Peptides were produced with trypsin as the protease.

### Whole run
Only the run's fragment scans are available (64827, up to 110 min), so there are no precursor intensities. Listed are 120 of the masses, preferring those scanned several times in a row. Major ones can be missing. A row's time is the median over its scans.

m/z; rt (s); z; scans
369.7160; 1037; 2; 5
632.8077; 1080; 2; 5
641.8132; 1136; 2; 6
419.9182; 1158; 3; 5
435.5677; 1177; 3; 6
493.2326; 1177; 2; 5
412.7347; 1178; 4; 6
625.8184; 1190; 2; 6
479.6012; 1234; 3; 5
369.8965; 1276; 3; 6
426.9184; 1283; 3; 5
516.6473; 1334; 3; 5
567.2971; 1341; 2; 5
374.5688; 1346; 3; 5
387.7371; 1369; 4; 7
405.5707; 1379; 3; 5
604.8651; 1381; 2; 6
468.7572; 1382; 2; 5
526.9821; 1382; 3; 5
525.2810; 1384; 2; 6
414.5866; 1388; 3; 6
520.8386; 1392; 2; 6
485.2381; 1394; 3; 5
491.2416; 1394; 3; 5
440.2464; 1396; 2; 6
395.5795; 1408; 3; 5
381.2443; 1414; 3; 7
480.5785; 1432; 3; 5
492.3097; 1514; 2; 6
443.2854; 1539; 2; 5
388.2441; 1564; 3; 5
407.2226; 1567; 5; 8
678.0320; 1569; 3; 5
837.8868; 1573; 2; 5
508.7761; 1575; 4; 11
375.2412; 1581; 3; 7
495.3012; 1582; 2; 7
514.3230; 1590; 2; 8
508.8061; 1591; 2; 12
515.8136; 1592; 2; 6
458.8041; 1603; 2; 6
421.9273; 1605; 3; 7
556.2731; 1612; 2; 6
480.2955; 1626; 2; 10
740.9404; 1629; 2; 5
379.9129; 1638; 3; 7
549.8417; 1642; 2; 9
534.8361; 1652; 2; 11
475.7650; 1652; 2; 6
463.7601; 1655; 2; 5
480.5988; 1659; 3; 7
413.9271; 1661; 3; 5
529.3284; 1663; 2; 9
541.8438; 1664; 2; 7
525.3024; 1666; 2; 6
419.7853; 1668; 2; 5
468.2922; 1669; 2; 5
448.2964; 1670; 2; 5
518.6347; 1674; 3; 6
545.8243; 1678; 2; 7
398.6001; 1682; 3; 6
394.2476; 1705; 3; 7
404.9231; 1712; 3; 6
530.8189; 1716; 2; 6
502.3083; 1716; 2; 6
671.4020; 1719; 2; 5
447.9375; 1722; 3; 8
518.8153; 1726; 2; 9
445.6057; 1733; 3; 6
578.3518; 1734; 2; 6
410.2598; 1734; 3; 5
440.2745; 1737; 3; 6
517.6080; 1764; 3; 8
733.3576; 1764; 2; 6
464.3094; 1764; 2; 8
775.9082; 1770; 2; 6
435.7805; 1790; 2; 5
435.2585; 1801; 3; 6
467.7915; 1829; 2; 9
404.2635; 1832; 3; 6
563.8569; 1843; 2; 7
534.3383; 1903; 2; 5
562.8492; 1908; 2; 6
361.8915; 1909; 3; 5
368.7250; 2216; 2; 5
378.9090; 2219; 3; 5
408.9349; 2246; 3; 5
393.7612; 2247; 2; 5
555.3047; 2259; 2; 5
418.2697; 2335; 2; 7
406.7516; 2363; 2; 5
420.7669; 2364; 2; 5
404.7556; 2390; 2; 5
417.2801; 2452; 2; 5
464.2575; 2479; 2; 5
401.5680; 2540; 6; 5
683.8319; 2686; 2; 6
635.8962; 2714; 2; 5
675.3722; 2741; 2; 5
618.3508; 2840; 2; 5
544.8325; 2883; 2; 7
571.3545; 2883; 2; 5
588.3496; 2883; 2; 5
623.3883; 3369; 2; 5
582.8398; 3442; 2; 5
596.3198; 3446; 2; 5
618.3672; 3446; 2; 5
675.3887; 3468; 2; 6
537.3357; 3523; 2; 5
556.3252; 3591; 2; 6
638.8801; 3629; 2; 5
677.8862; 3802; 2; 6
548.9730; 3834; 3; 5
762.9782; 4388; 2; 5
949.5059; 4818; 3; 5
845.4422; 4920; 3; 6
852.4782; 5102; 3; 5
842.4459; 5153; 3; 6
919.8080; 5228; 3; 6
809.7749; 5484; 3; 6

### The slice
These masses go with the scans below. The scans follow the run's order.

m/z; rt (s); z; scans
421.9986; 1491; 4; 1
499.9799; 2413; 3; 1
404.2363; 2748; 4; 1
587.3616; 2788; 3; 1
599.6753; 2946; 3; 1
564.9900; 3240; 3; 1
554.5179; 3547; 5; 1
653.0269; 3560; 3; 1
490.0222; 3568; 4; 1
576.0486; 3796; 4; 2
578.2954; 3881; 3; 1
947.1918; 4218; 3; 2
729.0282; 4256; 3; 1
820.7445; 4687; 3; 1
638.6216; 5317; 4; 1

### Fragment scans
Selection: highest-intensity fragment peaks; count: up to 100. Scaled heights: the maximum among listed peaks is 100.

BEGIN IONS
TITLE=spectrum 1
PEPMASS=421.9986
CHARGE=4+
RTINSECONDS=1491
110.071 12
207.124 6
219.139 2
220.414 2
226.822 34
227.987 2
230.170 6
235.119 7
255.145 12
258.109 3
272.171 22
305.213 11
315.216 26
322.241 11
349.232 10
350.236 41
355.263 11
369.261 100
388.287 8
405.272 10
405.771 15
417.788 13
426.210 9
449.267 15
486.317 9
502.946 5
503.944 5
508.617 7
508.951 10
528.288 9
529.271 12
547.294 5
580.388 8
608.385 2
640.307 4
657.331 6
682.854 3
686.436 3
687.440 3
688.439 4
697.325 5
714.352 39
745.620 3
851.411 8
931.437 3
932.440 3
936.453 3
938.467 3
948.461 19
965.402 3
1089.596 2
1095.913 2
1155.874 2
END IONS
Sequence: (tmtpro)-K(tmtpro)PHGQQQ(deam)PR (prob. 50%); else (tmtpro)-K(tmtpro)PHGQQ(deam)QPR (prob. 30%); else (tmtpro)-K(tmtpro)PHGQ(deam)QQPR (prob. 15%)
Fragment assignments, assuming the first: imm(H) = 110.071, internal PH-28 = 207.124, internal PH = 235.119, y2-17 = 255.145, internal QQ(deam) = 258.109, y2 = 272.171, intact tag = 305.213, b1(2+) = 369.261, b2(2+) = 417.788, y7(2+) = 426.210, b3(2+) = 486.317, y4 = 529.271, y5-17 = 640.307, y5 = 657.331, y6-17 = 697.325, y6 = 714.352, y7 = 851.411, y8-17 = 931.437, y8-17 13C = 932.440, y8 = 948.461

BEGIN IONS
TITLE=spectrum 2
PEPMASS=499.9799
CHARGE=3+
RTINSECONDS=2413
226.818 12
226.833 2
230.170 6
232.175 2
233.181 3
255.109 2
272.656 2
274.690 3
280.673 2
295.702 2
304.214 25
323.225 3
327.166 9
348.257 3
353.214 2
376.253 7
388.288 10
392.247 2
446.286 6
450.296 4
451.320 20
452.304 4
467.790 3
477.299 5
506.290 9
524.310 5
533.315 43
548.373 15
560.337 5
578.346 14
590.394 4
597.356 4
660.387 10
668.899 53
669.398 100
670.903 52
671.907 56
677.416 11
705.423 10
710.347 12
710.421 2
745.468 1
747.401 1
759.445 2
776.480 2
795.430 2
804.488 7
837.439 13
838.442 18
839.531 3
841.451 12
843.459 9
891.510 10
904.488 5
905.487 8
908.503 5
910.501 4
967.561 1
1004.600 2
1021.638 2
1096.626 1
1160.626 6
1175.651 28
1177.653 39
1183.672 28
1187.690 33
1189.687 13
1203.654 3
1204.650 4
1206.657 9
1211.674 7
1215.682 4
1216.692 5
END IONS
Sequence: (tmtpro)-ATTVVDRK(tmtpro) (prob. 99%)
Fragment assignments: y2-17(2+) = 295.702, y2(2+) = 304.214, a1 = 348.257, y3-17(2+) = 353.214, b1 = 376.253, y1 = 451.320, b2 = 477.299, b7(2+) = 524.310, b3-18 = 560.337, b3 = 578.346, y2-17 = 590.394, b4 = 677.416, y3-17 = 705.423, b5 = 776.480, y4-17 = 804.488, b6 = 891.510, y6-17 = 1004.600, y6 = 1021.638

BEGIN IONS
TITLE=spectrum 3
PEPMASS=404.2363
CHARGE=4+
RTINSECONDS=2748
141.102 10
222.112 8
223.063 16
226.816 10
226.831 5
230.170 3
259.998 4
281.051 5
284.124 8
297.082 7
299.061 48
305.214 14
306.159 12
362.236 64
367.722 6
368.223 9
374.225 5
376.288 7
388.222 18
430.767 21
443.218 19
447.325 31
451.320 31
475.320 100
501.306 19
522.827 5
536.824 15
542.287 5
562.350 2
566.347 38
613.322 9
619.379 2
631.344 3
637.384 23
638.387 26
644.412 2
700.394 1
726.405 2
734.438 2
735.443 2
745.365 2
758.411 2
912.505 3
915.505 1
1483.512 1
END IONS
Sequence: (tmtpro)-GREQILAVHMR (prob. 99%)
Fragment assignments: y3(2+) = 222.112, intact tag = 305.214, y2 = 306.159, b1 = 362.236, b4(2+) = 388.222, y3 = 443.218, b6(2+) = 501.306, b7(2+) = 536.824, y4 = 542.287, y5 = 613.322, a3 = 619.379, y6 = 726.405, b4-17 = 758.411

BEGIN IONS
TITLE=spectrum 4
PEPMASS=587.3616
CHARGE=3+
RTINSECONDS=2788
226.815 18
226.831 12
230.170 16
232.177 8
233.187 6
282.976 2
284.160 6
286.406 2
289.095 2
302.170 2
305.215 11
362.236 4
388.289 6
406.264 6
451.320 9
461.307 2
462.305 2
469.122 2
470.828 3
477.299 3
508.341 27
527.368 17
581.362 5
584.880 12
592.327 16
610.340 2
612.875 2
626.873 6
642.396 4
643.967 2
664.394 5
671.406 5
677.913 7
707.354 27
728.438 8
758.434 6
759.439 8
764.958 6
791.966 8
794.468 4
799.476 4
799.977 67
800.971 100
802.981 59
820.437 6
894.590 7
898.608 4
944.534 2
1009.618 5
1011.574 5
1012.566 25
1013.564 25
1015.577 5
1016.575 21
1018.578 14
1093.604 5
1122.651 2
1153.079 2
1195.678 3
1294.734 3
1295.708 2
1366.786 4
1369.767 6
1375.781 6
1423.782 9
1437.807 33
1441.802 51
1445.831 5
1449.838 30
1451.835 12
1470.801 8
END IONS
Sequence: (tmtpro)-TADDLK(tmtpro)GK(tmtpro) (prob. 99%)
Fragment assignments: intact tag = 305.215, b1 = 406.264, y1 = 451.320, y3(2+) = 470.828, b2 = 477.299, y2 = 508.341, y4(2+) = 527.368, parent-18(3+) = 581.362, y5(2+) = 584.880, b3 = 592.327, b6(2+) = 626.873, y6(2+) = 642.396, y7(2+) = 677.913, b4 = 707.354, b5 = 820.437

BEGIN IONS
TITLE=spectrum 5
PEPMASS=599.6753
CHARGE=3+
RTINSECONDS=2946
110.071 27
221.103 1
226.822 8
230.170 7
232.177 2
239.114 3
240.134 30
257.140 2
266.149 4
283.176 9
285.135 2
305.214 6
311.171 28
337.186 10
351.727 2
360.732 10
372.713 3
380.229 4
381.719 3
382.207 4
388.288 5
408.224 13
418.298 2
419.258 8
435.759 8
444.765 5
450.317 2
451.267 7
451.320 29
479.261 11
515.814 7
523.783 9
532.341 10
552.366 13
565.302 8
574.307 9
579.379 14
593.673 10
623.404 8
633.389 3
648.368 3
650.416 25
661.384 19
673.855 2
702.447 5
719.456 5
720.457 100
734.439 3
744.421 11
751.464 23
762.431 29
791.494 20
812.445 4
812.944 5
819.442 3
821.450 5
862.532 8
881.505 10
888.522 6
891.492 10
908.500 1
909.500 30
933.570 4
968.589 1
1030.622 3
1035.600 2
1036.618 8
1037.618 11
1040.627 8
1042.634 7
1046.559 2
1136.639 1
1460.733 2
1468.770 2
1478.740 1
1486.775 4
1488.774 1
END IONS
Sequence: (tmtpro)-NIETFHTAQK(tmtpro) (prob. 99%)
Fragment assignments: imm(H) = 110.071, internal HT-18 = 221.103, internal HT = 239.114, internal FH-28 = 257.140, internal FH = 285.135, intact tag = 305.214, b1 = 419.258, y5-18(2+) = 435.759, y5(2+) = 444.765, y1 = 451.320, b6(2+) = 523.783, b2 = 532.341, b7-18(2+) = 565.302, b7(2+) = 574.307, y2 = 579.379, parent-18(3+) = 593.673, a3 = 633.389, y3 = 650.416, b3 = 661.384, b9(2+) = 673.855, y4-17 = 734.439, b4-18 = 744.421, y4 = 751.464, b4 = 762.431, a5 = 881.505, y5 = 888.522, b5-18 = 891.492, b5 = 909.500, y6 = 1035.600, b6 = 1046.559, y7 = 1136.639

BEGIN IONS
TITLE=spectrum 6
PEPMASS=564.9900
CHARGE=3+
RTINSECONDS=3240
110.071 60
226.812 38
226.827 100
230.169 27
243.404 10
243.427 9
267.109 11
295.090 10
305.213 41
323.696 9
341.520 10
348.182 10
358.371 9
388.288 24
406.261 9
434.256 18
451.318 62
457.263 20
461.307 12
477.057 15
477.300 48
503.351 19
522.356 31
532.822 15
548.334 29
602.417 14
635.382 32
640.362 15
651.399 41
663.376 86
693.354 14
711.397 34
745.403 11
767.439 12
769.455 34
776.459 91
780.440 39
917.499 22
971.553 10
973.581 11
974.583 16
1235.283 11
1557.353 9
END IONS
Sequence: (tmtpro)-TAWIHEQ(deam)AK(tmtpro) (prob. 99%)
Fragment assignments: imm(H) = 110.071, internal HE = 267.109, intact tag = 305.213, b1 = 406.261, y1 = 451.318, b5(2+) = 457.263, b2 = 477.300, y2 = 522.356, a3 = 635.382, y3 = 651.399, b3 = 663.376, b4 = 776.459, y4 = 780.440, y5 = 917.499

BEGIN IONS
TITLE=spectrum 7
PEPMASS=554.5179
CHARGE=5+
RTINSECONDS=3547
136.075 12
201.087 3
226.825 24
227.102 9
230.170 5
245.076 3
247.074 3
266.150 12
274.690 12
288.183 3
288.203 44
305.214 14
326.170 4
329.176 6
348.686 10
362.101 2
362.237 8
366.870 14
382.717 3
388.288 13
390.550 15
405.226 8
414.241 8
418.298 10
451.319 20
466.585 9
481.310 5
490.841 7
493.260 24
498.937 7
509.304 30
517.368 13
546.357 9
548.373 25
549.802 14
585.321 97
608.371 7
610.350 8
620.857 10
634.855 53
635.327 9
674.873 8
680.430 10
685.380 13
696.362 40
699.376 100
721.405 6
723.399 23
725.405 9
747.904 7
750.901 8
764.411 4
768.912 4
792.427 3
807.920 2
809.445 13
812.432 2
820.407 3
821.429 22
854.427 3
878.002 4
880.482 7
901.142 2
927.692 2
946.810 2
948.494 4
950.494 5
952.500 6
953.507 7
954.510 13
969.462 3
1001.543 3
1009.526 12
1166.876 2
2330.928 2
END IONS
Sequence: (tmtpro)-GFVDMDEK(tmtpro)EEK(tmtpro)PK(tmtpro) (prob. 99%)
Fragment assignments: y2(2+) = 274.690, intact tag = 305.214, b1 = 362.237, y1 = 451.319, a2 = 481.310, y3(2+) = 490.841, b2 = 509.304, y4-18(2+) = 546.357, y2 = 548.373, b3 = 608.371, b4 = 723.399, b9-18(2+) = 821.429, b6 = 969.462

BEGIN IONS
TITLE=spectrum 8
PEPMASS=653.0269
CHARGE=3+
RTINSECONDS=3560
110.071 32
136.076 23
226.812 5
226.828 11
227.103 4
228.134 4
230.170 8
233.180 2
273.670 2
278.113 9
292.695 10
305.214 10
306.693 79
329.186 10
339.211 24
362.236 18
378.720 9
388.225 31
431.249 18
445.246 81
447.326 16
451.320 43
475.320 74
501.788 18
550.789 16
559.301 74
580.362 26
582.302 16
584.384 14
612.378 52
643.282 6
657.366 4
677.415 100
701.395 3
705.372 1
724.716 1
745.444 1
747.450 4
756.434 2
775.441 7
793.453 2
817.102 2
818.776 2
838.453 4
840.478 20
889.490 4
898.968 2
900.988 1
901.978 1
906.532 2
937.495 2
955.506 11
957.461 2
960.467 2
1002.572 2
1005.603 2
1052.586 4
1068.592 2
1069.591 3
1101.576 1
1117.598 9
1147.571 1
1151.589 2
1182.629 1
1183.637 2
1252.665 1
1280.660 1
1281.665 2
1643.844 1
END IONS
Sequence: (tmtpro)-GIHYNLDYPEK(tmtpro) (prob. 99%)
Fragment assignments: imm(H) = 110.071, imm(Y) = 136.076, internal PE = 227.103, internal NL = 228.134, internal YN = 278.113, intact tag = 305.214, b3(2+) = 306.693, y3(2+) = 339.211, b1 = 362.236, b4(2+) = 388.225, b5(2+) = 445.246, a2 = 447.326, y1 = 451.320, b2 = 475.320, b6(2+) = 501.788, b7-17(2+) = 550.789, b7(2+) = 559.301, y2 = 580.362, a3 = 584.384, b3 = 612.378, y3 = 677.415, a4 = 747.450, b4 = 775.441, y4 = 840.478, b5 = 889.490, y5-18 = 937.495, y5 = 955.506, b6 = 1002.572, y6 = 1068.592, b7 = 1117.598, y7 = 1182.629, a8 = 1252.665, b8 = 1280.660

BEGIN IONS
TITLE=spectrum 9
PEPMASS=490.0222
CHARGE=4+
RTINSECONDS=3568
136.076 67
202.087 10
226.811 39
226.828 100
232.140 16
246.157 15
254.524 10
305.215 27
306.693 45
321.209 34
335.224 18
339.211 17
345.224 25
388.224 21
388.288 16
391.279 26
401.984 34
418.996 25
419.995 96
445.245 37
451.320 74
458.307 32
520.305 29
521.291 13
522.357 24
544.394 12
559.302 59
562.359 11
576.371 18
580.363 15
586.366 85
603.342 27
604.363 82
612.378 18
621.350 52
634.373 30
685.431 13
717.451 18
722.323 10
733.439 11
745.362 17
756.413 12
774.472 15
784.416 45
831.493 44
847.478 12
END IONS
Same neutral mass as scan 8, in a different charge state and at about the same time. Recurring here: scan 8's b3, b3(2+), b4(2+), b5(2+), b7(2+), y1, y2 and y3(2+).
Sequence: (tmtpro)-GIHYNLDYPEK(tmtpro) (prob. 99%)
Fragment assignments: imm(Y) = 136.076, intact tag = 305.215, b3(2+) = 306.693, y3(2+) = 339.211, b4(2+) = 388.224, b5(2+) = 445.245, y1 = 451.320, b7(2+) = 559.302, y2 = 580.363, b3 = 612.378, b10-17(2+) = 745.362
Another precursor seems to contribute: (tmtpro)-SAGTYVQIVAR (3+, m/z 490.29): y2 = 246.157, y3 = 345.224, y4 = 458.307, b3 = 520.305, y5 = 586.366, b4 = 621.350, y6 = 685.431, b5 = 784.416

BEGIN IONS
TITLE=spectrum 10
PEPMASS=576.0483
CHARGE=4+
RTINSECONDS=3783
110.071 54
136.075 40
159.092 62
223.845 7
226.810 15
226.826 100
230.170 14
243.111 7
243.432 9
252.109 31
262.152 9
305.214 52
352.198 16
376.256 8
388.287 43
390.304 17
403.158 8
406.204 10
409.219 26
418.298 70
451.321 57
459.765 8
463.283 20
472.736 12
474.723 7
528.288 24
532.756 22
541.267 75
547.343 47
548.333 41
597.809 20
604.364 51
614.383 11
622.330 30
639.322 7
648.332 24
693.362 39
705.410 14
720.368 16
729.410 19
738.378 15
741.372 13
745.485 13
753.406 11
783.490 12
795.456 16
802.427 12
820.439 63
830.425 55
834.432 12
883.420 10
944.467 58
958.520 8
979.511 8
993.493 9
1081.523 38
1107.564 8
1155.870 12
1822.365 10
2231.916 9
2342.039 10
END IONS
Sequence: (tmtpro)-LEGTDWTIHNHANVFSR (prob. 99%)
Fragment assignments: imm(H) = 110.071, imm(W) = 159.092, internal HN = 252.109, y2 = 262.152, intact tag = 305.214, internal TIH = 352.198, a1 = 390.304, internal TDW = 403.158, y3 = 409.219, b1 = 418.298, y8(2+) = 472.736, y9-17(2+) = 532.756, y9(2+) = 541.267, b2 = 547.343, y10(2+) = 597.809, b3 = 604.364, y5 = 622.330, y11-18(2+) = 639.322, y11(2+) = 648.332, y6 = 693.362, b4 = 705.410, y12(2+) = 741.372, b5-18 = 802.427, b5 = 820.439, y7 = 830.425, y8 = 944.467, y9 = 1081.523, b7 = 1107.564

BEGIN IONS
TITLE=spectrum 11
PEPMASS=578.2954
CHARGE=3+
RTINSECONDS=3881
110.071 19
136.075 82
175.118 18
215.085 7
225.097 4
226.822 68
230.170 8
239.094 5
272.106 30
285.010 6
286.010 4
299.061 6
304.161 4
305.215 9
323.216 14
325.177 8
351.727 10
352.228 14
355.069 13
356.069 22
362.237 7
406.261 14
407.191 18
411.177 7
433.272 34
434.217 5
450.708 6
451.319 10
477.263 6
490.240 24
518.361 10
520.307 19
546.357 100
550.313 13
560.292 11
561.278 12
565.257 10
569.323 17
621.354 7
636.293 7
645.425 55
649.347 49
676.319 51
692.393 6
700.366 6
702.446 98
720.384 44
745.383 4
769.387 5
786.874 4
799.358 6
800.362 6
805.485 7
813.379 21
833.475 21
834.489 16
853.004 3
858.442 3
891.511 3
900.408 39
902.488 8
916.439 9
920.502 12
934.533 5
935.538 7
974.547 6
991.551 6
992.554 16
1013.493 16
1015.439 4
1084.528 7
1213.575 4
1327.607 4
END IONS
Sequence: (tmtpro)-TNEALSHWWER (prob. 99%)
Fragment assignments: imm(H) = 110.071, y1 = 175.118, y2 = 304.161, intact tag = 305.215, b1 = 406.261, y5(2+) = 407.191, internal SHW = 411.177, y6(2+) = 450.708, y3 = 490.240, b2 = 520.307, a3 = 621.354, b3 = 649.347, y4 = 676.319, a4 = 692.393, b4 = 720.384, y5 = 813.379, b5 = 833.475, y6 = 900.408, b6-18 = 902.488, b6 = 920.502, y7 = 1013.493, y8 = 1084.528, y9 = 1213.575, y10 = 1327.607

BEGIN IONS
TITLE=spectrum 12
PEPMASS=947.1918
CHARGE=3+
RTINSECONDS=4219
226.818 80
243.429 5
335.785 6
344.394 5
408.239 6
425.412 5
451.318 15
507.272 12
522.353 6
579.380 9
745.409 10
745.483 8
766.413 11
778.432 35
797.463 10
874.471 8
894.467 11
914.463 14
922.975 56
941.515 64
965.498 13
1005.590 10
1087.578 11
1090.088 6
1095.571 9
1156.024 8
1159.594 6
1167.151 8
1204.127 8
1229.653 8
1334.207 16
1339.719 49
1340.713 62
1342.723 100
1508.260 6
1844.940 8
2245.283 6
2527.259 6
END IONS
Sequence: (tmtpro)-SDLMPIREERPTDVVFAGAK(tmtpro) (prob. 90%)
Fragment assignments: y1 = 451.318, b2 = 507.272, y2 = 522.353, y3 = 579.380, b10(2+) = 766.413, y18(3+) = 778.432, b13-17(2+) = 914.463, b13(2+) = 922.975, parent-17(3+) = 941.515, b16(2+) = 1095.571, b18(2+) = 1159.594, y18(2+) = 1167.151, b8-17 = 1229.653, b13 = 1844.940

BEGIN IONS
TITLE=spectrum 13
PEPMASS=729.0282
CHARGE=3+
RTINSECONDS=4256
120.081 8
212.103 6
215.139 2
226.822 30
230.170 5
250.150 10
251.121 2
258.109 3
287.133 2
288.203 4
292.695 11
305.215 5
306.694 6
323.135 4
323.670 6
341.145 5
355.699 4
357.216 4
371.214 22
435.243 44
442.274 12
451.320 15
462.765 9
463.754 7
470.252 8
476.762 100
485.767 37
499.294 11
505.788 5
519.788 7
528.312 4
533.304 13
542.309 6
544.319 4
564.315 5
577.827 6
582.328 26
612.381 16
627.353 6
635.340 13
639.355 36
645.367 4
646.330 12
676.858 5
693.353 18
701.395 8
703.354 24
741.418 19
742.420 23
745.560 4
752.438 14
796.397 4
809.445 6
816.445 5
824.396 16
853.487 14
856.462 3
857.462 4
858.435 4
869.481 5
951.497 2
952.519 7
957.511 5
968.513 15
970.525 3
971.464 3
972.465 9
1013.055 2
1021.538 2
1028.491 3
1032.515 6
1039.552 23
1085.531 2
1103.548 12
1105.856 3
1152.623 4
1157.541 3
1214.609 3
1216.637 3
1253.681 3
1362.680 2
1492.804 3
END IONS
Sequence: (tmtpro)-MQEMFGEATNPTIAQGR (prob. 90%)
Fragment assignments: imm(F) = 120.081, intact tag = 305.215, y9-18(2+) = 470.252, y5 = 544.319, b2 = 564.315, y6-18 = 627.353, y6 = 645.367, b3 = 693.353, y7 = 742.420, a4 = 796.397, b4 = 824.396, y8 = 856.462, y8 13C = 857.462, y9 = 957.511, b5 = 971.464, b6 = 1028.491, y12 = 1214.609
Another precursor seems to contribute: (tmtpro)-HGLEQTIADTLGPGGIM(ox)R (3+, m/z 729.39): b2 = 499.294, b3 = 612.381, y6 = 646.330, y7 = 703.354, b4 = 741.418, y8 = 816.445, b5 = 869.481, b6 = 970.525, y10 = 1032.515, y11 = 1103.548, y12 = 1216.637

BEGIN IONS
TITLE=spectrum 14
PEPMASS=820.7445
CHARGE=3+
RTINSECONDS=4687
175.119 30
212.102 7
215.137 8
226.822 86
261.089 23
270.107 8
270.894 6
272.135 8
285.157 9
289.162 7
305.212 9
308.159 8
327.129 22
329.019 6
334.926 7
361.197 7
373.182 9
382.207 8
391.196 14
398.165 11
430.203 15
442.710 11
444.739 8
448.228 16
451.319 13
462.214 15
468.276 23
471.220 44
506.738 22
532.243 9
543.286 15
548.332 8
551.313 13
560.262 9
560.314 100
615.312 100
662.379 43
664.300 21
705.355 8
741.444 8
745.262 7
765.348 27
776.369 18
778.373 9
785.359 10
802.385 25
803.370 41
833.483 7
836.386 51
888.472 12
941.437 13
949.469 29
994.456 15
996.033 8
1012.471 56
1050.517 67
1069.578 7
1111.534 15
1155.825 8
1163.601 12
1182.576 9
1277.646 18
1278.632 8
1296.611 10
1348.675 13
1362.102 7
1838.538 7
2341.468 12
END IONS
Sequence: (tmtpro)-YM(ox)PN(deam)GGAVANITLATSESWR with an M+1 precursor (prob. 90%)
Fragment assignments: y1 = 175.119, internal IT = 215.137, internal PN(deam)G = 270.107, internal VAN = 285.157, intact tag = 305.212, internal PN(deam)GG = 327.129, y2 = 361.197, internal PN(deam)GGA = 398.165, y3 = 448.228, b1 = 468.276, b2-64 = 551.313, b2 = 615.312, y5 = 664.300, y6 = 765.348, y7 = 836.386, b6 = 941.437, y8 = 949.469, b7-18 = 994.456, b7 = 1012.471, y9 = 1050.517, b8 = 1111.534, y10 = 1163.601, b9 = 1182.576, y11 = 1277.646, b10 = 1296.611, y12 = 1348.675

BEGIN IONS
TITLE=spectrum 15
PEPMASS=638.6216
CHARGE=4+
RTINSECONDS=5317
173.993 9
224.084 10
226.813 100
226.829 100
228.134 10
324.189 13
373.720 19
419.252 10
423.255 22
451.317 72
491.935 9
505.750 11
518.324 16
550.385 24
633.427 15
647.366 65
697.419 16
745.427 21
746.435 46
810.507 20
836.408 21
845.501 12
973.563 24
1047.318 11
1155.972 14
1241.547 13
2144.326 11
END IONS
Sequence: (tmtpro)-NVEVVQIIAEENVLM(ox)VK(tmtpro) (prob. 99%)
Fragment assignments: internal VQ = 228.134, b1 = 419.252, y1 = 451.317, b2 = 518.324, y2 = 550.385, y3-64 = 633.427, b3 = 647.366, y3 = 697.419, b4 = 746.435, y4 = 810.507, b5 = 845.501, b6 = 973.563

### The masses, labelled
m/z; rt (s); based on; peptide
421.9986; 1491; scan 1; (tmtpro)-K(tmtpro)PHGQQQ(deam)PR (site uncertain)
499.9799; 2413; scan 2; (tmtpro)-ATTVVDRK(tmtpro)
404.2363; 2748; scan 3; (tmtpro)-GREQILAVHMR
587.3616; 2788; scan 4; (tmtpro)-TADDLK(tmtpro)GK(tmtpro)
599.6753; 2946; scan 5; (tmtpro)-NIETFHTAQK(tmtpro)
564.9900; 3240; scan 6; (tmtpro)-TAWIHEQ(deam)AK(tmtpro)
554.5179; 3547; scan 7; (tmtpro)-GFVDMDEK(tmtpro)EEK(tmtpro)PK(tmtpro)
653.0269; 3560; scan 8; (tmtpro)-GIHYNLDYPEK(tmtpro)
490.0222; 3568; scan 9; (tmtpro)-GIHYNLDYPEK(tmtpro)
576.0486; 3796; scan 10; (tmtpro)-LEGTDWTIHNHANVFSR
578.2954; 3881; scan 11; (tmtpro)-TNEALSHWWER
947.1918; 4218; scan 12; (tmtpro)-SDLMPIREERPTDVVFAGAK(tmtpro)
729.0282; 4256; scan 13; (tmtpro)-MQEMFGEATNPTIAQGR
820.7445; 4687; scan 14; (tmtpro)-YM(ox)PN(deam)GGAVANITLATSESWR with an M+1 precursor
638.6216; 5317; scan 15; (tmtpro)-NVEVVQIIAEENVLM(ox)VK(tmtpro)